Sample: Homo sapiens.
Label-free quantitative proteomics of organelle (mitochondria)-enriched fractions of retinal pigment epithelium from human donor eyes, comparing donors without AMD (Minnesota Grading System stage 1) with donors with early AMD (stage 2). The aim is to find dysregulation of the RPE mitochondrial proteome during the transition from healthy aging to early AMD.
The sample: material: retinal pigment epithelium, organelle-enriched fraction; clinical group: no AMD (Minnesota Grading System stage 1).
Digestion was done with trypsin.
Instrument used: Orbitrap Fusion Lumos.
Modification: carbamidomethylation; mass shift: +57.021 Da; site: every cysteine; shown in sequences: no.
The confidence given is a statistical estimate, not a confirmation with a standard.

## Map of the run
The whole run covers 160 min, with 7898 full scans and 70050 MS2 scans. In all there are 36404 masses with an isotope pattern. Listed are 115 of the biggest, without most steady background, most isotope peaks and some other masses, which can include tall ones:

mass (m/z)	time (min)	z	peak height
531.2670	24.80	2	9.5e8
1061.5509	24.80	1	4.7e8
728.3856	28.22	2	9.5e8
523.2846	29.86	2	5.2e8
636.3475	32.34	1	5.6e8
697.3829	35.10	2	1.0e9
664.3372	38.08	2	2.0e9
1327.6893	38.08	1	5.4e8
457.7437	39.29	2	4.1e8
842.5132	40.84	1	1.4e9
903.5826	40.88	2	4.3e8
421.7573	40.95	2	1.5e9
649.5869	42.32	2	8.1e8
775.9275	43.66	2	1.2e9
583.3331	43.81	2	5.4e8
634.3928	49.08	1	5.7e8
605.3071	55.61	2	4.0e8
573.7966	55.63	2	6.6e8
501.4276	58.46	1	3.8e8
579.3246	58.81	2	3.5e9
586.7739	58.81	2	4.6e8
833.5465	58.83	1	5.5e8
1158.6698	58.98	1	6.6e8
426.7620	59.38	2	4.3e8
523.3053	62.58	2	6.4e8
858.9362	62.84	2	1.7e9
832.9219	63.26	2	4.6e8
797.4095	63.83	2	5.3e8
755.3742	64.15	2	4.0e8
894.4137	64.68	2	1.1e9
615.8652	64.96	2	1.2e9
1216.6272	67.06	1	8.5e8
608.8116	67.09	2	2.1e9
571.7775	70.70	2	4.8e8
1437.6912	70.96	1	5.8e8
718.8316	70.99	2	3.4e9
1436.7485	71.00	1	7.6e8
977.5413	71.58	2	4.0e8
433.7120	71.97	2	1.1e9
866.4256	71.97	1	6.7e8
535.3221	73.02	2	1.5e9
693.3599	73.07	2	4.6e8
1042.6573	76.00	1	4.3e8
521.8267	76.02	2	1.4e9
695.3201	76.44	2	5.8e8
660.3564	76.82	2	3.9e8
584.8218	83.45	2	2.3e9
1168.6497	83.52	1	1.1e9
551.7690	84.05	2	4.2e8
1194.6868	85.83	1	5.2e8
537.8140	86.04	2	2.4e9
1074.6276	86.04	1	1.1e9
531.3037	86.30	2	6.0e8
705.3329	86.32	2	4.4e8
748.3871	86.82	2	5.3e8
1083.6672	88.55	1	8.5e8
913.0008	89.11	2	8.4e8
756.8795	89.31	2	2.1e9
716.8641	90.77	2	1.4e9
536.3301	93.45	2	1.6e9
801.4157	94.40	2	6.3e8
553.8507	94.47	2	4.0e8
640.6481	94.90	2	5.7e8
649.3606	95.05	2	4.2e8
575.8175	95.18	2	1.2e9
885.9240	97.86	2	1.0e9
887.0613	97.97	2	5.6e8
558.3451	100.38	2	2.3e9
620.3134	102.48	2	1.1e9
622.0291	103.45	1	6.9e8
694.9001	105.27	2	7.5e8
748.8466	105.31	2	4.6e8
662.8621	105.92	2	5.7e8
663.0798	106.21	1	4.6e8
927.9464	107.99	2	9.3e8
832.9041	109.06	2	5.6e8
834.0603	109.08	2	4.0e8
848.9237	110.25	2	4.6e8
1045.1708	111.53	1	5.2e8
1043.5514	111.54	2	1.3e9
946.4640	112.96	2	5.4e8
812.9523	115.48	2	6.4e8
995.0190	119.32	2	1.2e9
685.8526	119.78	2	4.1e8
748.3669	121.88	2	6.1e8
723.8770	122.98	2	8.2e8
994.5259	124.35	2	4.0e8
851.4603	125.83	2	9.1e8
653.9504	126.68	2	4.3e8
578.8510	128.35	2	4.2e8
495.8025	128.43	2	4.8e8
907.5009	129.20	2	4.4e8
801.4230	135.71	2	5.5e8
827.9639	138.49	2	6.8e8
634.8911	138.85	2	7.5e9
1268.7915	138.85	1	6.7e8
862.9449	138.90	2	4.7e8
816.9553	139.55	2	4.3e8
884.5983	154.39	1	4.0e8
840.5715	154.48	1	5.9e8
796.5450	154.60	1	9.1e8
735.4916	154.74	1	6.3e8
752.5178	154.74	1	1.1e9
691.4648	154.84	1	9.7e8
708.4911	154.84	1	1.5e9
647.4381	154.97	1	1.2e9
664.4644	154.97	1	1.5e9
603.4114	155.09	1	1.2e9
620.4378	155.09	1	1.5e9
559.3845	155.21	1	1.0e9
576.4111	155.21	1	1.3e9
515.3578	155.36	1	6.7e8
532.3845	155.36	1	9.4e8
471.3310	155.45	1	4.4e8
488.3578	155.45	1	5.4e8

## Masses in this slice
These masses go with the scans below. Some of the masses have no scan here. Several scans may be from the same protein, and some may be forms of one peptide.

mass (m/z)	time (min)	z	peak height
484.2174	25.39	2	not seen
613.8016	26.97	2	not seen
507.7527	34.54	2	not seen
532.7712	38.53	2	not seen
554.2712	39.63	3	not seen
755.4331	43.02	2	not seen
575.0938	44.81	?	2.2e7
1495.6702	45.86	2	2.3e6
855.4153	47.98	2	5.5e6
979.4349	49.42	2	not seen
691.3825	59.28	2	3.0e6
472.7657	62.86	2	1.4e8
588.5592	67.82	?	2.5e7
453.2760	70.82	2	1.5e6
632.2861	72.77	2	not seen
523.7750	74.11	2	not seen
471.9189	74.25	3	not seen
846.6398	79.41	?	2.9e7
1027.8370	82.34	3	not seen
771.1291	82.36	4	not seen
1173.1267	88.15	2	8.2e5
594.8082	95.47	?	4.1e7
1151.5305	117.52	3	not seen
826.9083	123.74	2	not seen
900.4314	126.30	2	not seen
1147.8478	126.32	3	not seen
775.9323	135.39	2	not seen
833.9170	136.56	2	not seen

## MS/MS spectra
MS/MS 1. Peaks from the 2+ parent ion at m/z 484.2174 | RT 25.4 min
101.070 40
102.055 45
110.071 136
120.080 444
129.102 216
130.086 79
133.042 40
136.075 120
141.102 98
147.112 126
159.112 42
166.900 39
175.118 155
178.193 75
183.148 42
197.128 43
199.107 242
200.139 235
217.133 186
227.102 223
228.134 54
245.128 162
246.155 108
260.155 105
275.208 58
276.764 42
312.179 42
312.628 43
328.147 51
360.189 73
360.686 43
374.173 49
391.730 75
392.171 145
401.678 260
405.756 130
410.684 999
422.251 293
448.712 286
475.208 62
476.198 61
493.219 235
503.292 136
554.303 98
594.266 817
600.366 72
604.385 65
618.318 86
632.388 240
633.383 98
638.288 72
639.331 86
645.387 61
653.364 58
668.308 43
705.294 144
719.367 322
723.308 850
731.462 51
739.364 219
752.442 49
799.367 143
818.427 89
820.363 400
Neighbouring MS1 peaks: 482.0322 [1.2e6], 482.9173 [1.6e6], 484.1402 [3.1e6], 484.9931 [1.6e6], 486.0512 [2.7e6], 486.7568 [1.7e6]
Proposed peptide: FPETTGCR
Posterior probability: 99%
From: Aspartyl/asparaginyl beta-hydroxylase (ASPH, Q12797)
Ions assigned:
101.070 40 n/a
102.055 45 imm(E)
110.071 136 n/a
120.080 444 imm(F)
129.102 216 n/a
130.086 79 n/a
133.042 40 imm(C(cam))
136.075 120 n/a
141.102 98 n/a
147.112 126 n/a
159.112 42 n/a
166.900 39 n/a
175.118 155 y1
178.193 75 n/a
183.148 42 n/a
197.128 43 n/a
199.107 242 internal-PE-CO
200.139 235 n/a
217.133 186 a2
227.102 223 internal-PE
228.134 54 n/a
245.128 162 b2
246.155 108 n/a
260.155 105 n/a
275.208 58 n/a
276.764 42 n/a
312.179 42 n/a
312.628 43 n/a
328.147 51 n/a
360.189 73 n/a
360.686 43 n/a
374.173 49 b3
391.730 75 n/a
392.171 145 y3
401.678 260 y7-H2O^2+
405.756 130 n/a
410.684 999 y7^2+
422.251 293 n/a
448.712 286 n/a
475.208 62 y4-H2O
476.198 61 n/a
493.219 235 y4
503.292 136 n/a
554.303 98 n/a
594.266 817 y5
600.366 72 n/a
604.385 65 n/a
618.318 86 n/a
632.388 240 n/a
633.383 98 n/a
638.288 72 n/a
639.331 86 n/a
645.387 61 n/a
653.364 58 n/a
668.308 43 n/a
705.294 144 y6-H2O
719.367 322 n/a
723.308 850 y6
731.462 51 n/a
739.364 219 n/a
752.442 49 n/a
799.367 143 n/a
818.427 89 n/a
820.363 400 y7

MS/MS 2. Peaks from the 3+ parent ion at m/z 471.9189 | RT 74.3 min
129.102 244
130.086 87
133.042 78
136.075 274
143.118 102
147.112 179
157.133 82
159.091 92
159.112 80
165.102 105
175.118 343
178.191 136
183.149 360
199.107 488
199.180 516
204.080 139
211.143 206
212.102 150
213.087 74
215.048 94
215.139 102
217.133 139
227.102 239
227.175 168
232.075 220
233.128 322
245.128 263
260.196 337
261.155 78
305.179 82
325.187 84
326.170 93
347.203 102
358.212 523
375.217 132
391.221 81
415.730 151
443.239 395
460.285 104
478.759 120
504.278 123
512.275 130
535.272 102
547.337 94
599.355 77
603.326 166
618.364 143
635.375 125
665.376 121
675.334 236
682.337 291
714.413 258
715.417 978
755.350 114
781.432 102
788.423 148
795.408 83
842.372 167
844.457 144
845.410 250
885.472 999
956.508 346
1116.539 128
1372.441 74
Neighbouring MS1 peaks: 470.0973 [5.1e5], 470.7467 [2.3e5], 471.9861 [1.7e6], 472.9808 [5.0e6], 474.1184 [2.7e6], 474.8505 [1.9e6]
Proposed peptide: ILACAPLYHWR[Methyl]
Posterior probability: 70%
Other possibilities: anything else [30%]
From: Integrin alpha-V (ITGAV, P06756), if the peptide is right
Ions assigned:
129.102 244 n/a
130.086 87 n/a
133.042 78 imm(C(cam))
136.075 274 imm(Y)
143.118 102 n/a
147.112 179 n/a
157.133 82 n/a
159.091 92 imm(W)
159.112 80 n/a
165.102 105 n/a
175.118 343 n/a
178.191 136 n/a
183.149 360 n/a
199.107 488 n/a
199.180 516 a2
204.080 139 n/a
211.143 206 n/a
212.102 150 n/a
213.087 74 n/a
215.048 94 n/a
215.139 102 n/a
217.133 139 n/a
227.102 239 n/a
227.175 168 b2
232.075 220 n/a
233.128 322 n/a
245.128 263 n/a
260.196 337 n/a
261.155 78 n/a
305.179 82 n/a
325.187 84 n/a
326.170 93 n/a
347.203 102 n/a
358.212 523 n/a
375.217 132 y2
391.221 81 n/a
415.730 151 n/a
443.239 395 y6^2+
460.285 104 n/a
478.759 120 y7^2+
504.278 123 n/a
512.275 130 y3
535.272 102 n/a
547.337 94 n/a
599.355 77 n/a
603.326 166 n/a
618.364 143 n/a
635.375 125 n/a
665.376 121 n/a
675.334 236 y4
682.337 291 n/a
714.413 258 n/a
715.417 978 n/a
755.350 114 n/a
781.432 102 n/a
788.423 148 y5
795.408 83 n/a
842.372 167 n/a
844.457 144 n/a
845.410 250 n/a
885.472 999 y6
956.508 346 y7
1116.539 128 y8
1372.441 74 n/a

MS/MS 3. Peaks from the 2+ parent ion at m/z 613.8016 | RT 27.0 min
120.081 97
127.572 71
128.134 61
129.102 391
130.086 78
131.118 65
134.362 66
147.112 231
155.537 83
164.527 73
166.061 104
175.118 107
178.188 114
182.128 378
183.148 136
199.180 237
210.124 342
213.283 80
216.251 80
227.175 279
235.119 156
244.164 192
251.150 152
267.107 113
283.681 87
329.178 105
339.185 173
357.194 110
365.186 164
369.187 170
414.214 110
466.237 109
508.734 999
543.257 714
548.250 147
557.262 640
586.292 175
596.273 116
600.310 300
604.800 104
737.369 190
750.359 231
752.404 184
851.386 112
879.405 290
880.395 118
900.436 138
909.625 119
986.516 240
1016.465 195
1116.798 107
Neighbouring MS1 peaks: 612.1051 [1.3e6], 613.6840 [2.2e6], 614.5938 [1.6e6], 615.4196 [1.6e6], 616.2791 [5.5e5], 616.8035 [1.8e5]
Proposed peptide: IPHEFHTSMK
Posterior probability: 99%
From: Synemin (SYNM, O15061)
Ions assigned:
120.081 97 imm(F)
127.572 71 n/a
128.134 61 n/a
129.102 391 y1-H2O
130.086 78 y1-NH3
131.118 65 n/a
134.362 66 n/a
147.112 231 y1
155.537 83 n/a
164.527 73 n/a
166.061 104 n/a
175.118 107 n/a
178.188 114 n/a
182.128 378 n/a
183.148 136 a2
199.180 237 n/a
210.124 342 n/a
213.283 80 n/a
216.251 80 n/a
227.175 279 n/a
235.119 156 n/a
244.164 192 n/a
251.150 152 n/a
267.107 113 n/a
283.681 87 n/a
329.178 105 n/a
339.185 173 n/a
357.194 110 n/a
365.186 164 y3
369.187 170 n/a
414.214 110 n/a
466.237 109 y4
508.734 999 y8^2+
543.257 714 n/a
548.250 147 y9-H2O^2+
557.262 640 y9^2+
586.292 175 n/a
596.273 116 n/a
600.310 300 n/a
604.800 104 precursor-H2O^2+
737.369 190 n/a
750.359 231 y6
752.404 184 n/a
851.386 112 n/a
879.405 290 y7
880.395 118 n/a
900.436 138 n/a
909.625 119 n/a
986.516 240 n/a
1016.465 195 y8
1116.798 107 n/a

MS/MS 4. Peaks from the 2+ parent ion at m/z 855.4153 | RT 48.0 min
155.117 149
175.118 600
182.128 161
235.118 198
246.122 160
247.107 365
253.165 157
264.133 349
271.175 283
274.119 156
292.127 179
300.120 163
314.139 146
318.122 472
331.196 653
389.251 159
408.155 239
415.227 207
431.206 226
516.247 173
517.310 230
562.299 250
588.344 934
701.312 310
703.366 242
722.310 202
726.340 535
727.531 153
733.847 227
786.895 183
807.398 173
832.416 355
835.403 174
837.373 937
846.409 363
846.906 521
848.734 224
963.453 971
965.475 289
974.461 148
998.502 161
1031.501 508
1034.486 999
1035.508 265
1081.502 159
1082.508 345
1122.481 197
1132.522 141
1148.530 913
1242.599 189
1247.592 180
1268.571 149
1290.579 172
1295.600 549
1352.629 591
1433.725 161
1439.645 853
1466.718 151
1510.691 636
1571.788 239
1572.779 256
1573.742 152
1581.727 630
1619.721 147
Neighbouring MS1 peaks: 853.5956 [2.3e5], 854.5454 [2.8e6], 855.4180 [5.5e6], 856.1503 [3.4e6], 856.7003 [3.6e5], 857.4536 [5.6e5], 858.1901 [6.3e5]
Proposed peptide: KAASGFNAMEDAQTLR
Posterior probability: 99%
From: Annexin A4 (ANXA4, P09525)
Ions assigned:
155.117 149 n/a
175.118 600 y1
182.128 161 b2-H2O
235.118 198 n/a
246.122 160 n/a
247.107 365 n/a
253.165 157 b3-H2O
264.133 349 n/a
271.175 283 b3
274.119 156 internal-SGF-H2O
292.127 179 internal-SGF
300.120 163 n/a
314.139 146 n/a
318.122 472 n/a
331.196 653 n/a
389.251 159 y3
408.155 239 n/a
415.227 207 b5
431.206 226 n/a
516.247 173 n/a
517.310 230 y4
562.299 250 b6
588.344 934 y5
701.312 310 n/a
703.366 242 y6
722.310 202 n/a
726.340 535 n/a
727.531 153 n/a
733.847 227 n/a
786.895 183 n/a
807.398 173 n/a
832.416 355 y7
835.403 174 n/a
837.373 937 n/a
846.409 363 precursor-H2O^2+
846.906 521 precursor-NH3^2+
848.734 224 n/a
963.453 971 y8
965.475 289 n/a
974.461 148 n/a
998.502 161 n/a
1031.501 508 n/a
1034.486 999 y9
1035.508 265 n/a
1081.502 159 n/a
1082.508 345 n/a
1122.481 197 b11
1132.522 141 n/a
1148.530 913 y10
1242.599 189 n/a
1247.592 180 n/a
1268.571 149 n/a
1290.579 172 n/a
1295.600 549 y11
1352.629 591 y12
1433.725 161 n/a
1439.645 853 y13
1466.718 151 n/a
1510.691 636 y14
1571.788 239 n/a
1572.779 256 n/a
1573.742 152 n/a
1581.727 630 y15
1619.721 147 n/a

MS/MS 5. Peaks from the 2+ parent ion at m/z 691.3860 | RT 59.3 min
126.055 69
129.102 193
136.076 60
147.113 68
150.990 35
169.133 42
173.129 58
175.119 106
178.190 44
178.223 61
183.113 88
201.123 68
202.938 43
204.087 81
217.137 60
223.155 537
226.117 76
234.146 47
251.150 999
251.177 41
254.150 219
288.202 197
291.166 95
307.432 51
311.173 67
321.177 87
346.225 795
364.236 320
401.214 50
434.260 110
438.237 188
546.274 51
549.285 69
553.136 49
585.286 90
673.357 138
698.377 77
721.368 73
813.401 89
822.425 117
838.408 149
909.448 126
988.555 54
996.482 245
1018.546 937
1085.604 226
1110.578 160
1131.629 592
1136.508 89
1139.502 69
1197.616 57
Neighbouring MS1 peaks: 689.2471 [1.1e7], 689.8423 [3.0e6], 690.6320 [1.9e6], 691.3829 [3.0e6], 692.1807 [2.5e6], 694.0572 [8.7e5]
Proposed peptide: HLLPVTTADLSSK
Posterior probability: 99%
From: Solute carrier family 35 member E1 (SLC35E1, Q96K37)
Ions assigned:
126.055 69 n/a
129.102 193 y1-H2O
136.076 60 n/a
147.113 68 y1
150.990 35 n/a
169.133 42 n/a
173.129 58 internal-VT-CO
175.119 106 n/a
178.190 44 n/a
178.223 61 n/a
183.113 88 internal-VT-H2O
201.123 68 internal-VT
202.938 43 n/a
204.087 81 n/a
217.137 60 n/a
223.155 537 a2
226.117 76 n/a
234.146 47 y2
251.150 999 b2
251.177 41 n/a
254.150 219 n/a
288.202 197 n/a
291.166 95 n/a
307.432 51 n/a
311.173 67 n/a
321.177 87 y3
346.225 795 b3-H2O
364.236 320 b3
401.214 50 n/a
434.260 110 y4
438.237 188 n/a
546.274 51 n/a
549.285 69 y5
553.136 49 n/a
585.286 90 internal-PVTTAD
673.357 138 n/a
698.377 77 n/a
721.368 73 y7
813.401 89 n/a
822.425 117 y8
838.408 149 n/a
909.448 126 n/a
988.555 54 n/a
996.482 245 n/a
1018.546 937 y10
1085.604 226 n/a
1110.578 160 n/a
1131.629 592 y11
1136.508 89 n/a
1139.502 69 n/a
1197.616 57 n/a

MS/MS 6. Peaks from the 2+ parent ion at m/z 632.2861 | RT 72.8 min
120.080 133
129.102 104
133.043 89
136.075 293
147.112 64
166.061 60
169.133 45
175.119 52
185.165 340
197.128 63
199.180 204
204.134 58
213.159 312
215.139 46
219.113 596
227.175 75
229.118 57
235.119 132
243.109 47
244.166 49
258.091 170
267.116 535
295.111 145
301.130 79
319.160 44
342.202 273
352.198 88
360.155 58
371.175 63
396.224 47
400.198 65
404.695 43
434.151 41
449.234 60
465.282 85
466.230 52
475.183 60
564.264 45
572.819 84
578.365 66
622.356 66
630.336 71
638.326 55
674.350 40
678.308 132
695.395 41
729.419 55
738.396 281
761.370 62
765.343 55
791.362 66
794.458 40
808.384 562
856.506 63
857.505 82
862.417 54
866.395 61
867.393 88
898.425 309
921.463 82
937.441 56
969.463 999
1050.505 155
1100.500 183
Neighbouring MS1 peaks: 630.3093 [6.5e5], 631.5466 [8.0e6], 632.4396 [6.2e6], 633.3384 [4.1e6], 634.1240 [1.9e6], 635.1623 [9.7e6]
Proposed peptide: YMACCLLYR[Methyl]
Posterior probability: 60%
Other possibilities: anything else [40%]
From: Tubulin alpha-1A chain (TUBA1A, Q71U36) (or a close relative), if the peptide is right
Ions assigned:
120.080 133 n/a
129.102 104 n/a
133.043 89 imm(C(cam))
136.075 293 imm(Y)
147.112 64 n/a
166.061 60 n/a
169.133 45 n/a
175.119 52 n/a
185.165 340 n/a
197.128 63 n/a
199.180 204 n/a
204.134 58 n/a
213.159 312 n/a
215.139 46 n/a
219.113 596 n/a
227.175 75 n/a
229.118 57 n/a
235.119 132 n/a
243.109 47 n/a
244.166 49 n/a
258.091 170 n/a
267.116 535 a2
295.111 145 b2
301.130 79 n/a
319.160 44 n/a
342.202 273 n/a
352.198 88 y2
360.155 58 n/a
371.175 63 n/a
396.224 47 n/a
400.198 65 n/a
404.695 43 n/a
434.151 41 internal-CCL
449.234 60 n/a
465.282 85 y3
466.230 52 n/a
475.183 60 n/a
564.264 45 n/a
572.819 84 n/a
578.365 66 y4
622.356 66 n/a
630.336 71 n/a
638.326 55 n/a
674.350 40 n/a
678.308 132 n/a
695.395 41 n/a
729.419 55 n/a
738.396 281 y5
761.370 62 n/a
765.343 55 n/a
791.362 66 n/a
794.458 40 n/a
808.384 562 n/a
856.506 63 n/a
857.505 82 n/a
862.417 54 n/a
866.395 61 n/a
867.393 88 n/a
898.425 309 y6
921.463 82 n/a
937.441 56 n/a
969.463 999 y7
1050.505 155 n/a
1100.500 183 y8

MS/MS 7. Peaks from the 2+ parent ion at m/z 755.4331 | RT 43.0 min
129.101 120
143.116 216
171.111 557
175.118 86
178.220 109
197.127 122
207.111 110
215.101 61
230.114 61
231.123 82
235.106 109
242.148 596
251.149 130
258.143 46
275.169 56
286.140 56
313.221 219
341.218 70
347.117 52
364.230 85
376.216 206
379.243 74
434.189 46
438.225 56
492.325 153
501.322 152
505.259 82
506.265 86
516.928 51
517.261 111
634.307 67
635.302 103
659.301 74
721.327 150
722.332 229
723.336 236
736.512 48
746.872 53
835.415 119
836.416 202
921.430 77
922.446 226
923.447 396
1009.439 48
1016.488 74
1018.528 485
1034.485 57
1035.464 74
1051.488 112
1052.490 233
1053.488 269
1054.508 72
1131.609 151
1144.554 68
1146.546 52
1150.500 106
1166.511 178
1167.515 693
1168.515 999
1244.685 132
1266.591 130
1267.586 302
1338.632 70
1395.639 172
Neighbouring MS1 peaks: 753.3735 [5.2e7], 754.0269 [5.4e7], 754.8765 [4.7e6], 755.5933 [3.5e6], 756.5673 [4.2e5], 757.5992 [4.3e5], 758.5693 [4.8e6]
Against scan 5, the neutral mass is about 128.09 Da heavier. Recurring here: scan 5's y10 and y11. Shifted by that mass: that scan's b2 to 379.243 (b3 here), b3 to 492.325 (b4 here).
Proposed peptide: KHLLPVTTADLSSK
Posterior probability: 60%
Other possibilities: anything else [40%]
From: Solute carrier family 35 member E1 (SLC35E1, Q96K37), if the peptide is right
Ions assigned:
129.101 120 y1-H2O
143.116 216 n/a
171.111 557 n/a
175.118 86 n/a
178.220 109 n/a
197.127 122 n/a
207.111 110 n/a
215.101 61 n/a
230.114 61 n/a
231.123 82 n/a
235.106 109 n/a
242.148 596 n/a
251.149 130 n/a
258.143 46 n/a
275.169 56 n/a
286.140 56 n/a
313.221 219 n/a
341.218 70 n/a
347.117 52 n/a
364.230 85 n/a
376.216 206 n/a
379.243 74 b3
434.189 46 n/a
438.225 56 n/a
492.325 153 b4
501.322 152 n/a
505.259 82 n/a
506.265 86 n/a
516.928 51 n/a
517.261 111 n/a
634.307 67 n/a
635.302 103 n/a
659.301 74 n/a
721.327 150 n/a
722.332 229 n/a
723.336 236 n/a
736.512 48 n/a
746.872 53 n/a
835.415 119 n/a
836.416 202 n/a
921.430 77 n/a
922.446 226 n/a
923.447 396 n/a
1009.439 48 n/a
1016.488 74 n/a
1018.528 485 y10
1034.485 57 n/a
1035.464 74 n/a
1051.488 112 n/a
1052.490 233 n/a
1053.488 269 n/a
1054.508 72 n/a
1131.609 151 y11
1144.554 68 n/a
1146.546 52 n/a
1150.500 106 n/a
1166.511 178 n/a
1167.515 693 n/a
1168.515 999 n/a
1244.685 132 y12
1266.591 130 n/a
1267.586 302 n/a
1338.632 70 n/a
1395.639 172 n/a

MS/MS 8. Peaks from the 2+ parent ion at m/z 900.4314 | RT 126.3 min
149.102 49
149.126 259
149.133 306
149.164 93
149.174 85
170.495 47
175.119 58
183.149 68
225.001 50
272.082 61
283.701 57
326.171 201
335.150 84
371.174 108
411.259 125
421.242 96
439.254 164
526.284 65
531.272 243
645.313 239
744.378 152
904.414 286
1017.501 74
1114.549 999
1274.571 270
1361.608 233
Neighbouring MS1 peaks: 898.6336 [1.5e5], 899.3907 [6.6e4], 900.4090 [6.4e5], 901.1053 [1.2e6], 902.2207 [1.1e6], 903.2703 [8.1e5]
Proposed peptide: [Gln->pyro-Glu]-QLTLSCPLCVNPVCR
Posterior probability: 99%
From: Ferrochelatase, mitochondrial (FECH, P22830)
Ions assigned:
149.102 49 n/a
149.126 259 n/a
149.133 306 n/a
149.164 93 n/a
149.174 85 n/a
170.495 47 n/a
175.119 58 y1
183.149 68 n/a
225.001 50 n/a
272.082 61 n/a
283.701 57 n/a
326.171 201 b3
335.150 84 y2
371.174 108 internal-CPL
411.259 125 a4
421.242 96 b4-H2O
439.254 164 b4
526.284 65 b5
531.272 243 y4
645.313 239 y5
744.378 152 y6
904.414 286 y7
1017.501 74 y8
1114.549 999 y9
1274.571 270 y10
1361.608 233 y11

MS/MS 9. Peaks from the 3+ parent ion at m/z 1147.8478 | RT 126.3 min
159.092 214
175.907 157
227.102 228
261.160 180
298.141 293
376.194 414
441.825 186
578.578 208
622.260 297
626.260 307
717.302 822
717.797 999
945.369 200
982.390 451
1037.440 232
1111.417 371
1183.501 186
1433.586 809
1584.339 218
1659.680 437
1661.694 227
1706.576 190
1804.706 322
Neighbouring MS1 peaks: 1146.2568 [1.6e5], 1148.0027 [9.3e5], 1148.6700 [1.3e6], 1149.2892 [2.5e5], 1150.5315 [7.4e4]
Proposed peptide: EVIFLGPAPACPEAWGSPEPGPAESSADMDGSGR
Posterior probability: 60%
Other possibilities: anything else [40%]
From: Synemin (SYNM, O15061), if the peptide is right
Ions assigned:
159.092 214 imm(W)
175.907 157 n/a
227.102 228 internal-PE
261.160 180 internal-IF
298.141 293 internal-PEA
376.194 414 y4
441.825 186 n/a
578.578 208 n/a
622.260 297 y6
626.260 307 internal-PACPEA
717.302 822 y15^2+
717.797 999 y15^2+ 13C
945.369 200 n/a
982.390 451 y10
1037.440 232 n/a
1111.417 371 y11
1183.501 186 n/a
1433.586 809 y15
1584.339 218 n/a
1659.680 437 y17
1661.694 227 n/a
1706.576 190 n/a
1804.706 322 n/a

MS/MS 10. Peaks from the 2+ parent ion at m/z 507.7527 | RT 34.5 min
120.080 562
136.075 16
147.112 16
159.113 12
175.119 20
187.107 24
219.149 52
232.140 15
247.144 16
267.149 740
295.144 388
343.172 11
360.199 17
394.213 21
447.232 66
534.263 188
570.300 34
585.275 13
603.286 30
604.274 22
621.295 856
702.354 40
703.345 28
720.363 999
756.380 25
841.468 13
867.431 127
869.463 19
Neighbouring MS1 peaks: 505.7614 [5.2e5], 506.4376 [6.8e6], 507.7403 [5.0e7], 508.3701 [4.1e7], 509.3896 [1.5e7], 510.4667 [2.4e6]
Proposed peptide: FFVSSSQGR
Posterior probability: 99%
From: Basigin (BSG, P35613)
Ions assigned:
120.080 562 imm(F)
136.075 16 n/a
147.112 16 n/a
159.113 12 internal-VS-CO
175.119 20 y1
187.107 24 internal-VS
219.149 52 internal-FV-CO
232.140 15 y2
247.144 16 internal-FV
267.149 740 a2
295.144 388 b2
343.172 11 y3-NH3
360.199 17 y3
394.213 21 b3
447.232 66 y4
534.263 188 y5
570.300 34 n/a
585.275 13 n/a
603.286 30 y6-H2O
604.274 22 y6-NH3
621.295 856 y6
702.354 40 y7-H2O
703.345 28 n/a
720.363 999 y7
756.380 25 n/a
841.468 13 n/a
867.431 127 y8
869.463 19 n/a

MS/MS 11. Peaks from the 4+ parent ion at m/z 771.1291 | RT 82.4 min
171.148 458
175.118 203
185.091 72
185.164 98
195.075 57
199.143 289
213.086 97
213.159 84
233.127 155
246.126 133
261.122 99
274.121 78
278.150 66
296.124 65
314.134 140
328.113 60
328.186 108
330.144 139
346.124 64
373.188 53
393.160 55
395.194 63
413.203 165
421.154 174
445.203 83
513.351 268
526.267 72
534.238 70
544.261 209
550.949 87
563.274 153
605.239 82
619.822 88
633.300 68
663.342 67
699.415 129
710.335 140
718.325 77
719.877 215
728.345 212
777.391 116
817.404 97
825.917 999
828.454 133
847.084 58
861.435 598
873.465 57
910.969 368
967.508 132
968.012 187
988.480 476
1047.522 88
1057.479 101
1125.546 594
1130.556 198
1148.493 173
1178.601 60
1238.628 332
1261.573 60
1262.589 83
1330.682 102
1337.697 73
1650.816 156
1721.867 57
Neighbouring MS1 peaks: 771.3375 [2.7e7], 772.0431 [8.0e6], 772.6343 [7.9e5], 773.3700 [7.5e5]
Proposed peptide: VVETDPSPYCIVAPDTVIHCEGEPIKR
Posterior probability: 99%
From: Transitional endoplasmic reticulum ATPase (VCP, P55072)
Ions assigned:
171.148 458 a2
175.118 203 y1
185.091 72 internal-PS
185.164 98 internal-IV-CO
195.075 57 n/a
199.143 289 b2
213.086 97 internal-DP
213.159 84 internal-IV
233.127 155 internal-PY-CO
246.126 133 internal-CI-CO
261.122 99 internal-PY
274.121 78 internal-CI
278.150 66 n/a
296.124 65 internal-TDP-H2O
314.134 140 internal-TDP
328.113 60 internal-ETD-H2O
328.186 108 b3
330.144 139 n/a
346.124 64 internal-ETD
373.188 53 internal-CIV
393.160 55 n/a
395.194 63 n/a
413.203 165 internal-PDTV
421.154 174 internal-PYC
445.203 83 n/a
513.351 268 y4
526.267 72 n/a
534.238 70 internal-PYCI
544.261 209 b5
550.949 87 y14^3+
563.274 153 y9^2+
605.239 82 internal-PSPYC
619.822 88 y10^2+
633.300 68 n/a
663.342 67 internal-PDTVIH
699.415 129 y6
710.335 140 b7-H2O
718.325 77 internal-PSPYCI
719.877 215 y12^2+
728.345 212 b7
777.391 116 y13^2+
817.404 97 y14-NH3^2+
825.917 999 y14^2+
828.454 133 y7
847.084 58 n/a
861.435 598 y15^2+
873.465 57 n/a
910.969 368 y16^2+
967.508 132 y17^2+
968.012 187 y17^2+ 13C
988.480 476 n/a
1047.522 88 b19^2+
1057.479 101 n/a
1125.546 594 y9
1130.556 198 n/a
1148.493 173 b10
1178.601 60 n/a
1238.628 332 y10
1261.573 60 b11
1262.589 83 n/a
1330.682 102 n/a
1337.697 73 y11
1650.816 156 y14
1721.867 57 y15

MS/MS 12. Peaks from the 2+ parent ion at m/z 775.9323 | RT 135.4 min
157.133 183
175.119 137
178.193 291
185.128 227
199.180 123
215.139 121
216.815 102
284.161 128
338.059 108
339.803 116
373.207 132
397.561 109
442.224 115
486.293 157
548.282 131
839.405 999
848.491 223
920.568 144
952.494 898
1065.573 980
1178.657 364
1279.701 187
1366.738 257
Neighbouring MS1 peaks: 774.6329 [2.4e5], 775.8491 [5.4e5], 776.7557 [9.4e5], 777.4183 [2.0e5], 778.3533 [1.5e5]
Proposed peptide: IASTLLLYQELMR
Posterior probability: 99%
From: Serine/threonine-protein kinase TBK1 (TBK1, Q9UHD2)
Ions assigned:
157.133 183 a2
175.119 137 y1
178.193 291 n/a
185.128 227 b2
199.180 123 n/a
215.139 121 internal-TL
216.815 102 n/a
284.161 128 n/a
338.059 108 n/a
339.803 116 n/a
373.207 132 b4
397.561 109 n/a
442.224 115 n/a
486.293 157 b5
548.282 131 y4
839.405 999 y6
848.491 223 n/a
920.568 144 n/a
952.494 898 y7
1065.573 980 y8
1178.657 364 y9
1279.701 187 y10
1366.738 257 y11

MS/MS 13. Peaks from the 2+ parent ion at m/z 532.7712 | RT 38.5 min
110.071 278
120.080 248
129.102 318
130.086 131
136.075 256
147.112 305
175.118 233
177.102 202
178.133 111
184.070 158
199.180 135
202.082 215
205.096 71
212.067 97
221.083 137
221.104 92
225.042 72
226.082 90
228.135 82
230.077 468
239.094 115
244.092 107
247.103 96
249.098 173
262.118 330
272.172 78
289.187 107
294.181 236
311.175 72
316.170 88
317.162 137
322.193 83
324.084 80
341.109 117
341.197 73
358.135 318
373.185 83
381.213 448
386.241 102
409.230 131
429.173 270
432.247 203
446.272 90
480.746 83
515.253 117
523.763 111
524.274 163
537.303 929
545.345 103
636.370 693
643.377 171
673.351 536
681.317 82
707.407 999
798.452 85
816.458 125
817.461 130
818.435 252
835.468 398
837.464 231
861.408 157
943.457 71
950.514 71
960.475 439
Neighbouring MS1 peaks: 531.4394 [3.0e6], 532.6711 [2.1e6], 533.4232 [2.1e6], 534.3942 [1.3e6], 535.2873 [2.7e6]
Proposed peptide: NDQAVGVSFK
Posterior probability: 99%
From: Synemin (SYNM, O15061)
Ions assigned:
110.071 278 n/a
120.080 248 imm(F)
129.102 318 y1-H2O
130.086 131 y1-NH3
136.075 256 n/a
147.112 305 y1
175.118 233 n/a
177.102 202 n/a
178.133 111 n/a
184.070 158 n/a
199.180 135 n/a
202.082 215 a2
205.096 71 n/a
212.067 97 b2-H2O
221.083 137 n/a
221.104 92 n/a
225.042 72 n/a
226.082 90 n/a
228.135 82 internal-AVG
230.077 468 b2
239.094 115 n/a
244.092 107 internal-DQ
247.103 96 n/a
249.098 173 n/a
262.118 330 n/a
272.172 78 n/a
289.187 107 n/a
294.181 236 y2
311.175 72 n/a
316.170 88 n/a
317.162 137 n/a
322.193 83 n/a
324.084 80 n/a
341.109 117 b3-NH3
341.197 73 n/a
358.135 318 b3
373.185 83 n/a
381.213 448 y3
386.241 102 n/a
409.230 131 y8-H2O^2+
429.173 270 b4
432.247 203 n/a
446.272 90 n/a
480.746 83 n/a
515.253 117 n/a
523.763 111 precursor-H2O^2+
524.274 163 n/a
537.303 929 y5
545.345 103 n/a
636.370 693 y6
643.377 171 n/a
673.351 536 n/a
681.317 82 n/a
707.407 999 y7
798.452 85 n/a
816.458 125 n/a
817.461 130 y8-H2O
818.435 252 y8-NH3
835.468 398 y8
837.464 231 n/a
861.408 157 n/a
943.457 71 n/a
950.514 71 n/a
960.475 439 n/a

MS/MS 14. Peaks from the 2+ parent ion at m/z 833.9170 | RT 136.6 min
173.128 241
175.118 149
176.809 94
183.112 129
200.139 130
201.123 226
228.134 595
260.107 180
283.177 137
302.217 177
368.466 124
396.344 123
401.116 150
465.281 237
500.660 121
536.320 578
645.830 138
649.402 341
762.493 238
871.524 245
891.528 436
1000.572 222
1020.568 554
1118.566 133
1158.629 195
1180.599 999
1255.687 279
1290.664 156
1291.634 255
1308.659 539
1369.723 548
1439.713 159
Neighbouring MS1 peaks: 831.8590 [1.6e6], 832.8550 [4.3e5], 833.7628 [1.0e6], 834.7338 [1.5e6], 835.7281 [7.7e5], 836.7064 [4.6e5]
Proposed peptide: GGLMQCEELIAYLR[Methyl]
Posterior probability: 50%
Other possibilities: anything else [50%]
From: Integrin alpha-V (ITGAV, P06756), if the peptide is right
Ions assigned:
173.128 241 n/a
175.118 149 n/a
176.809 94 n/a
183.112 129 n/a
200.139 130 a3
201.123 226 n/a
228.134 595 b3
260.107 180 internal-MQ
283.177 137 n/a
302.217 177 y2
368.466 124 n/a
396.344 123 n/a
401.116 150 n/a
465.281 237 y3
500.660 121 n/a
536.320 578 y4
645.830 138 y10-H2O^2+
649.402 341 y5
762.493 238 y6
871.524 245 n/a
891.528 436 y7
1000.572 222 n/a
1020.568 554 y8
1118.566 133 n/a
1158.629 195 n/a
1180.599 999 y9
1255.687 279 n/a
1290.664 156 n/a
1291.634 255 y10-NH3
1308.659 539 y10
1369.723 548 n/a
1439.713 159 n/a

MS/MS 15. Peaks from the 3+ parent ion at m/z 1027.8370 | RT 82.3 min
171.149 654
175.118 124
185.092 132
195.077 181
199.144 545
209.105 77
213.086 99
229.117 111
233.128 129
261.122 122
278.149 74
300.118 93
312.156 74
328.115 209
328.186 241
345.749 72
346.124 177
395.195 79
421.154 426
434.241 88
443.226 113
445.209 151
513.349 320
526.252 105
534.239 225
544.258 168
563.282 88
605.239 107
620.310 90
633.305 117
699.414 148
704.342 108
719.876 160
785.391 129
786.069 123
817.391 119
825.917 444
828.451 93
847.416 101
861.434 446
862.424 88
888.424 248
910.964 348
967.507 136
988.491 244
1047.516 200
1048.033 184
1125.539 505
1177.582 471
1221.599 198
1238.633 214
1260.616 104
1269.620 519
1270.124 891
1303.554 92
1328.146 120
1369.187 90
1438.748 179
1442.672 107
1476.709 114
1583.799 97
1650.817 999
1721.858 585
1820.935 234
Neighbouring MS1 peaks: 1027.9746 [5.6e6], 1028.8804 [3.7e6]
The same neutral mass as scan 11, at another charge and at about the same time. Shared peaks include scan 11's y10, y12^2+, y14, y14^2+, y15, y15^2+, y16^2+ and y17^2+.
Proposed peptide: VVETDPSPYCIVAPDTVIHCEGEPIKR
Posterior probability: 99%
From: Transitional endoplasmic reticulum ATPase (VCP, P55072)
Ions assigned:
171.149 654 a2
175.118 124 y1
185.092 132 internal-PS
195.077 181 n/a
199.144 545 b2
209.105 77 n/a
213.086 99 internal-DP
229.117 111 internal-VE
233.128 129 internal-PY-CO
261.122 122 internal-PY
278.149 74 n/a
300.118 93 internal-DPS
312.156 74 n/a
328.115 209 internal-ETD-H2O
328.186 241 b3
345.749 72 n/a
346.124 177 internal-ETD
395.195 79 n/a
421.154 426 internal-PYC
434.241 88 n/a
443.226 113 n/a
445.209 151 internal-PSPY
513.349 320 y4
526.252 105 b5-H2O
534.239 225 internal-PYCI
544.258 168 b5
563.282 88 y9^2+
605.239 107 internal-PSPYC
620.310 90 n/a
633.305 117 internal-PYCIV
699.414 148 y6
704.342 108 internal-PYCIVA
719.876 160 y12^2+
785.391 129 n/a
786.069 123 n/a
817.391 119 y14-NH3^2+
825.917 444 y14^2+
828.451 93 y7
847.416 101 n/a
861.434 446 y15^2+
862.424 88 n/a
888.424 248 n/a
910.964 348 y16^2+
967.507 136 y17^2+
988.491 244 y8
1047.516 200 b19^2+
1048.033 184 n/a
1125.539 505 y9
1177.582 471 y20^2+
1221.599 198 y10-NH3
1238.633 214 y10
1260.616 104 y22-H2O^2+
1269.620 519 y22^2+
1270.124 891 y22^2+ 13C
1303.554 92 n/a
1328.146 120 n/a
1369.187 90 n/a
1438.748 179 y12
1442.672 107 n/a
1476.709 114 n/a
1583.799 97 n/a
1650.817 999 y14
1721.858 585 y15
1820.935 234 y16

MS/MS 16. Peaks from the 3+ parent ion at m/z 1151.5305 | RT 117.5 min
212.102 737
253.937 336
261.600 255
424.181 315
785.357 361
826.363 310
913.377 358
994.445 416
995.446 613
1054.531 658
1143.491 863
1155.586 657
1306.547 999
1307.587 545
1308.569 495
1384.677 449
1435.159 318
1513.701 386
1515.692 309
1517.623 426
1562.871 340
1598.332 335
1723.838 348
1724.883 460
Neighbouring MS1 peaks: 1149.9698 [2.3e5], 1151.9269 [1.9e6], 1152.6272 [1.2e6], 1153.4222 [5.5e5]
Proposed peptide: TLCNHEASVMYPNPDPLETQTGVLDFYGQR
Posterior probability: 90%
From: Trafficking protein particle complex subunit 11 (TRAPPC11, Q7Z392)
Ions assigned:
212.102 737 internal-PN
253.937 336 n/a
261.600 255 n/a
424.181 315 internal-PNPD
785.357 361 y6
826.363 310 b7
913.377 358 b8
994.445 416 b9-H2O
995.446 613 n/a
1054.531 658 y9
1143.491 863 b10
1155.586 657 y10
1306.547 999 b11
1307.587 545 n/a
1308.569 495 n/a
1384.677 449 y12
1435.159 318 n/a
1513.701 386 y13
1515.692 309 n/a
1517.623 426 b13
1562.871 340 n/a
1598.332 335 n/a
1723.838 348 y15
1724.883 460 n/a

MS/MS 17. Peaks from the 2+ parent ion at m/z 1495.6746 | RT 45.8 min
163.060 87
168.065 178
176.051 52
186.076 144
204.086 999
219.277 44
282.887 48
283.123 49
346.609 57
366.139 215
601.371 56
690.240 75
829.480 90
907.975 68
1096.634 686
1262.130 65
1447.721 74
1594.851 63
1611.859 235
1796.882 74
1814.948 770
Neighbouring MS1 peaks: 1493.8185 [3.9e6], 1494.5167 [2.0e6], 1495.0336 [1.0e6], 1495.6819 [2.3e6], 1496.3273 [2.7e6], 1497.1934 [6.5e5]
Proposed peptide: AN[Glycan:HexNAc2Hex6]TTQPGIVEGGQVLK
Posterior probability: 90%
From: Integrin alpha-V (ITGAV, P06756)
Ions assigned:
163.060 87 n/a
168.065 178 ox HexNAc-2H2O
176.051 52 n/a
186.076 144 ox HexNAc-H2O
204.086 999 ox HexNAc
219.277 44 n/a
282.887 48 n/a
283.123 49 n/a
346.609 57 n/a
366.139 215 ox HexHexNAc
601.371 56 y6
690.240 75 n/a
829.480 90 y8
907.975 68 Y1^2+
1096.634 686 y11
1262.130 65 n/a
1447.721 74 n/a
1594.851 63 n/a
1611.859 235 Y0
1796.882 74 n/a
1814.948 770 Y1

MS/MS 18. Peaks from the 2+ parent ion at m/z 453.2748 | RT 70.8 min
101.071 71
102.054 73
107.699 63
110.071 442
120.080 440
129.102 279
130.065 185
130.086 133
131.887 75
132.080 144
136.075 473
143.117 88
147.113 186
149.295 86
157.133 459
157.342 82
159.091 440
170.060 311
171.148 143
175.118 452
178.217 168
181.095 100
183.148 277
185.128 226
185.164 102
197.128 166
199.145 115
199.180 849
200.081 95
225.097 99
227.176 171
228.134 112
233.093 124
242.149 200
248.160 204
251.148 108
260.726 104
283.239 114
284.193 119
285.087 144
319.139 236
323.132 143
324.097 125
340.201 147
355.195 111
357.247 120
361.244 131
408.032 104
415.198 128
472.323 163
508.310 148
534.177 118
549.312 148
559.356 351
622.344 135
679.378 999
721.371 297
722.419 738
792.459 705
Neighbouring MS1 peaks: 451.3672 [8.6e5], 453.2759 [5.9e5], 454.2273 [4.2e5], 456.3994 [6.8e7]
Proposed peptide: ILGNFLTK
Posterior probability: 99%
From: Piezo-type mechanosensitive ion channel component 1 (PIEZO1, Q92508)
Ions assigned:
101.071 71 n/a
102.054 73 n/a
107.699 63 n/a
110.071 442 n/a
120.080 440 imm(F)
129.102 279 y1-H2O
130.065 185 n/a
130.086 133 y1-NH3
131.887 75 n/a
132.080 144 n/a
136.075 473 n/a
143.117 88 n/a
147.113 186 y1
149.295 86 n/a
157.133 459 n/a
157.342 82 n/a
159.091 440 n/a
170.060 311 n/a
171.148 143 n/a
175.118 452 n/a
178.217 168 n/a
181.095 100 n/a
183.148 277 n/a
185.128 226 n/a
185.164 102 n/a
197.128 166 n/a
199.145 115 n/a
199.180 849 a2
200.081 95 n/a
225.097 99 n/a
227.176 171 b2
228.134 112 n/a
233.093 124 n/a
242.149 200 n/a
248.160 204 y2
251.148 108 n/a
260.726 104 n/a
283.239 114 n/a
284.193 119 b3
285.087 144 n/a
319.139 236 internal-GNF
323.132 143 n/a
324.097 125 n/a
340.201 147 n/a
355.195 111 n/a
357.247 120 n/a
361.244 131 y3
408.032 104 n/a
415.198 128 n/a
472.323 163 n/a
508.310 148 y4
534.177 118 n/a
549.312 148 n/a
559.356 351 n/a
622.344 135 y5
679.378 999 y6
721.371 297 n/a
722.419 738 n/a
792.459 705 y7

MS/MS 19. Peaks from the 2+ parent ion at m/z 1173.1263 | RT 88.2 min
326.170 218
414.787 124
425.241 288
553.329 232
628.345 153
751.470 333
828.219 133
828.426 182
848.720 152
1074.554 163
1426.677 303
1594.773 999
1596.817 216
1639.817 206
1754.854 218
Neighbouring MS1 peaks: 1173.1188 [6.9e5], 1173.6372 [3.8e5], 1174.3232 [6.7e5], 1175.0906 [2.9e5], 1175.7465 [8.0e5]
Proposed peptide: VVKPLDVPAPSLEGDLGSTHWK
Posterior probability: 60%
Other possibilities: anything else [40%]
From: Synemin (SYNM, O15061), if the peptide is right
Ions assigned:
326.170 218 internal-PLD
414.787 124 n/a
425.241 288 internal-PLDV
553.329 232 n/a
628.345 153 n/a
751.470 333 b7
828.219 133 n/a
828.426 182 y7
848.720 152 n/a
1074.554 163 n/a
1426.677 303 y13
1594.773 999 y15
1596.817 216 n/a
1639.817 206 n/a
1754.854 218 n/a

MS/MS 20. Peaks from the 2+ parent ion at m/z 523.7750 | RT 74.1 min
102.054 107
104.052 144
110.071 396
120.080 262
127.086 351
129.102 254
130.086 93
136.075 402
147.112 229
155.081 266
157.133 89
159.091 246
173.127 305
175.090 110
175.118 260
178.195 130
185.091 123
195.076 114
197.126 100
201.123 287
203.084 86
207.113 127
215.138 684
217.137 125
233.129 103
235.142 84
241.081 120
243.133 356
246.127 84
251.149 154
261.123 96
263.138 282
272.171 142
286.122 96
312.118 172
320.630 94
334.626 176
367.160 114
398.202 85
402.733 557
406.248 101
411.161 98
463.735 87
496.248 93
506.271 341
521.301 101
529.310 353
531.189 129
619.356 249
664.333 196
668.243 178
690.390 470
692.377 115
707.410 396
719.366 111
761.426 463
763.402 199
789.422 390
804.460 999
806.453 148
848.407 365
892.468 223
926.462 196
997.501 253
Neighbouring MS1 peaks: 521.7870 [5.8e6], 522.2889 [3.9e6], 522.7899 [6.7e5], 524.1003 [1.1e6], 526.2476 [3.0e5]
Proposed peptide: GPMAAISFPR
Posterior probability: 99%
From: Sorting nexin-21 (SNX21, Q969T3)
Ions assigned:
102.054 107 n/a
104.052 144 imm(M)
110.071 396 n/a
120.080 262 imm(F)
127.086 351 a2
129.102 254 n/a
130.086 93 n/a
136.075 402 n/a
147.112 229 n/a
155.081 266 b2
157.133 89 n/a
159.091 246 n/a
173.127 305 n/a
175.090 110 n/a
175.118 260 y1
178.195 130 n/a
185.091 123 n/a
195.076 114 n/a
197.126 100 n/a
201.123 287 n/a
203.084 86 n/a
207.113 127 n/a
215.138 684 n/a
217.137 125 n/a
233.129 103 n/a
235.142 84 n/a
241.081 120 n/a
243.133 356 n/a
246.127 84 n/a
251.149 154 n/a
261.123 96 n/a
263.138 282 n/a
272.171 142 y2
286.122 96 b3
312.118 172 n/a
320.630 94 n/a
334.626 176 n/a
367.160 114 n/a
398.202 85 n/a
402.733 557 n/a
406.248 101 n/a
411.161 98 n/a
463.735 87 n/a
496.248 93 n/a
506.271 341 y4
521.301 101 n/a
529.310 353 n/a
531.189 129 n/a
619.356 249 y5
664.333 196 n/a
668.243 178 n/a
690.390 470 y6
692.377 115 n/a
707.410 396 n/a
719.366 111 n/a
761.426 463 y7
763.402 199 n/a
789.422 390 n/a
804.460 999 n/a
806.453 148 n/a
848.407 365 n/a
892.468 223 y8
926.462 196 n/a
997.501 253 n/a

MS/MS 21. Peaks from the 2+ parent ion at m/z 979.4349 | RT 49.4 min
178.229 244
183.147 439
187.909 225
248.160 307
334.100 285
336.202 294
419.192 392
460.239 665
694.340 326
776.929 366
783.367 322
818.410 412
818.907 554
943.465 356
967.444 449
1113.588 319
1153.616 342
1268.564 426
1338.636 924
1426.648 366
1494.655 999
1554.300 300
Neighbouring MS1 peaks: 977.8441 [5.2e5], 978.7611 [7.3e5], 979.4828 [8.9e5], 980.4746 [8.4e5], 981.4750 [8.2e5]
Proposed peptide: FTQSPETEASADSFPDTK
Posterior probability: 90%
From: Synemin (SYNM, O15061)
Ions assigned:
178.229 244 n/a
183.147 439 n/a
187.909 225 n/a
248.160 307 y2
334.100 285 n/a
336.202 294 n/a
419.192 392 n/a
460.239 665 y4
694.340 326 y6
776.929 366 n/a
783.367 322 n/a
818.410 412 n/a
818.907 554 n/a
943.465 356 n/a
967.444 449 y9
1113.588 319 n/a
1153.616 342 n/a
1268.564 426 y12
1338.636 924 n/a
1426.648 366 n/a
1494.655 999 y14
1554.300 300 n/a

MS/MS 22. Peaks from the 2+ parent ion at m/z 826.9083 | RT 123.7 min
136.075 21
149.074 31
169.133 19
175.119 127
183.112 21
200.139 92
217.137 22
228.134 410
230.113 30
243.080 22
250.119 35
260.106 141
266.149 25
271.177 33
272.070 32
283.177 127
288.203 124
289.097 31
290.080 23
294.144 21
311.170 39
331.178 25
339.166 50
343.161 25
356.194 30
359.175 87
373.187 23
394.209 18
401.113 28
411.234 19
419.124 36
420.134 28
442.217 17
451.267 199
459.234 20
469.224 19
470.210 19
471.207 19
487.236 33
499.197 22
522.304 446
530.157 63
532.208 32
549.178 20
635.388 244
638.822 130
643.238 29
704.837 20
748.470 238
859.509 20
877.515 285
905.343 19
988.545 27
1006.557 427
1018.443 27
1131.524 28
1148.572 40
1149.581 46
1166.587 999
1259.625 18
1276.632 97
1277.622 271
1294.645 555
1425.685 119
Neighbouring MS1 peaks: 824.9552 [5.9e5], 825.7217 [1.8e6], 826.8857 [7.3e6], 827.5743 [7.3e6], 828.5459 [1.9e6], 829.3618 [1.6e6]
Proposed peptide: GGLMQCEELIAYLR
Posterior probability: 99%
From: Integrin alpha-V (ITGAV, P06756)
Ions assigned:
136.075 21 imm(Y)
149.074 31 n/a
169.133 19 n/a
175.119 127 y1
183.112 21 n/a
200.139 92 a3
217.137 22 n/a
228.134 410 b3
230.113 30 n/a
243.080 22 n/a
250.119 35 n/a
260.106 141 internal-MQ
266.149 25 n/a
271.177 33 y2-NH3
272.070 32 internal-CE-H2O
283.177 127 n/a
288.203 124 y2
289.097 31 internal-QC
290.080 23 internal-CE
294.144 21 n/a
311.170 39 n/a
331.178 25 a4
339.166 50 n/a
343.161 25 n/a
356.194 30 n/a
359.175 87 b4
373.187 23 internal-LMQ
394.209 18 n/a
401.113 28 internal-CEE-H2O
411.234 19 n/a
419.124 36 internal-CEE
420.134 28 internal-MQC
442.217 17 n/a
451.267 199 y3
459.234 20 n/a
469.224 19 b5-H2O
470.210 19 b5-NH3
471.207 19 n/a
487.236 33 b5
499.197 22 n/a
522.304 446 y4
530.157 63 n/a
532.208 32 internal-CEEL
549.178 20 internal-MQCE
635.388 244 y5
638.822 130 y10-H2O^2+
643.238 29 n/a
704.837 20 y11-NH3^2+
748.470 238 y6
859.509 20 y7-H2O
877.515 285 y7
905.343 19 b8
988.545 27 y8-H2O
1006.557 427 y8
1018.443 27 b9
1131.524 28 b10
1148.572 40 y9-H2O
1149.581 46 y9-H2O 13C
1166.587 999 y9
1259.625 18 n/a
1276.632 97 y10-H2O
1277.622 271 y10-NH3
1294.645 555 y10
1425.685 119 y11

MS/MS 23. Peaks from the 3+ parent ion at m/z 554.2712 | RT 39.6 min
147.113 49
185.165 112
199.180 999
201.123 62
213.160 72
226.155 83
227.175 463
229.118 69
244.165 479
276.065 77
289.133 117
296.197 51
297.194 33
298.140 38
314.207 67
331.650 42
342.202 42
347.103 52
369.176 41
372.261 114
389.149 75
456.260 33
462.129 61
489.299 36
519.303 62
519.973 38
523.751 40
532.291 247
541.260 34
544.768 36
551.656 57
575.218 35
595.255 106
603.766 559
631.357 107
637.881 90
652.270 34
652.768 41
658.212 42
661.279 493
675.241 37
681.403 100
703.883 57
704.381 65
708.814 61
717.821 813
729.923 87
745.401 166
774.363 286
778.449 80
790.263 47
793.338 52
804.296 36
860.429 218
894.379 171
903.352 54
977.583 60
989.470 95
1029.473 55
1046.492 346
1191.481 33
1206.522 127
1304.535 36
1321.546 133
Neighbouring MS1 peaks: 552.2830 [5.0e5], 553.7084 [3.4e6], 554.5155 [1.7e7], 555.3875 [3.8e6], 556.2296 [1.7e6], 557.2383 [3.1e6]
Proposed peptide: ILLDCGEDNVCKPK
Posterior probability: 99%
From: Integrin alpha-V (ITGAV, P06756)
Ions assigned:
147.113 49 y1
185.165 112 n/a
199.180 999 a2
201.123 62 internal-LD-CO
213.160 72 n/a
226.155 83 y2-H2O
227.175 463 b2
229.118 69 internal-LD
244.165 479 y2
276.065 77 internal-DC
289.133 117 internal-CK
296.197 51 n/a
297.194 33 n/a
298.140 38 n/a
314.207 67 n/a
331.650 42 n/a
342.202 42 internal-LLD
347.103 52 internal-CGE
369.176 41 n/a
372.261 114 y3
389.149 75 internal-LDC
456.260 33 n/a
462.129 61 internal-DCGE
489.299 36 n/a
519.303 62 n/a
519.973 38 n/a
523.751 40 y9^2+
532.291 247 y4
541.260 34 n/a
544.768 36 n/a
551.656 57 n/a
575.218 35 n/a
595.255 106 y10-NH3^2+
603.766 559 y10^2+
631.357 107 y5
637.881 90 n/a
652.270 34 y11-H2O^2+
652.768 41 y11-NH3^2+
658.212 42 n/a
661.279 493 y11^2+
675.241 37 n/a
681.403 100 n/a
703.883 57 n/a
704.381 65 n/a
708.814 61 y12-H2O^2+
717.821 813 y12^2+
729.923 87 n/a
745.401 166 y6
774.363 286 y13^2+
778.449 80 n/a
790.263 47 n/a
793.338 52 n/a
804.296 36 n/a
860.429 218 y7
894.379 171 n/a
903.352 54 n/a
977.583 60 n/a
989.470 95 y8
1029.473 55 y9-NH3
1046.492 346 y9
1191.481 33 n/a
1206.522 127 y10
1304.535 36 y11-NH3
1321.546 133 y11

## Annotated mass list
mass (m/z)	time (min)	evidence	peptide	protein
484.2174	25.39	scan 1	FPETTGCR	ASPH
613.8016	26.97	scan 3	IPHEFHTSMK	SYNM
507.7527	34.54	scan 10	FFVSSSQGR	BSG
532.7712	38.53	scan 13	NDQAVGVSFK	SYNM
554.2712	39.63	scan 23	ILLDCGEDNVCKPK	ITGAV
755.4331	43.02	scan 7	KHLLPVTTADLSSK (uncertain)	SLC35E1, if the peptide is right
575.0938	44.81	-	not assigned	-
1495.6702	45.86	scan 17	AN[Glycan:HexNAc2Hex6]TTQPGIVEGGQVLK	ITGAV
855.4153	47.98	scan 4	KAASGFNAMEDAQTLR	ANXA4
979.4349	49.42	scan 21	FTQSPETEASADSFPDTK	SYNM
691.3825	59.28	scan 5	HLLPVTTADLSSK	SLC35E1
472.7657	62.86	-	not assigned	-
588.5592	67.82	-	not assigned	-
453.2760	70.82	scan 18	ILGNFLTK	PIEZO1
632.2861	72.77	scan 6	YMACCLLYR[Methyl] (uncertain)	TUBA1A (or a close relative), if the peptide is right
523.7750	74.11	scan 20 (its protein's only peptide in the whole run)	GPMAAISFPR	SNX21 (rests on one peptide)
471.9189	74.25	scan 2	ILACAPLYHWR[Methyl] (uncertain)	ITGAV, if the peptide is right
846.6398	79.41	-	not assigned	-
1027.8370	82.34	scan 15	VVETDPSPYCIVAPDTVIHCEGEPIKR	VCP
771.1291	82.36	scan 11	VVETDPSPYCIVAPDTVIHCEGEPIKR	VCP
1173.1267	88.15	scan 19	VVKPLDVPAPSLEGDLGSTHWK (uncertain)	SYNM, if the peptide is right
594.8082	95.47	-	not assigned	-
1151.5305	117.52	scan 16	TLCNHEASVMYPNPDPLETQTGVLDFYGQR	TRAPPC11
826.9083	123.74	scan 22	GGLMQCEELIAYLR	ITGAV
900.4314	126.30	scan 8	[Gln->pyro-Glu]-QLTLSCPLCVNPVCR	FECH
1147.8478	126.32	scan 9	EVIFLGPAPACPEAWGSPEPGPAESSADMDGSGR (uncertain)	SYNM, if the peptide is right
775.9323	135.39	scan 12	IASTLLLYQELMR	TBK1
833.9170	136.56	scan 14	GGLMQCEELIAYLR[Methyl] (only a guess)	ITGAV, if the peptide is right

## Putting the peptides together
- Scans 3, 13 and 21: 3 peptides of Synemin (SYNM, O15061). These scans cover residues 650-667, 929-938 and 1497-1506 of its 1565 residues. Scans 9 and 19 may belong here too.
- Scans 17, 22 and 23: 3 peptides of Integrin alpha-V (ITGAV, P06756). These scans cover residues 73-88, 560-573 and 622-635 of its 1048 residues. Scans 2 and 14 may belong here too.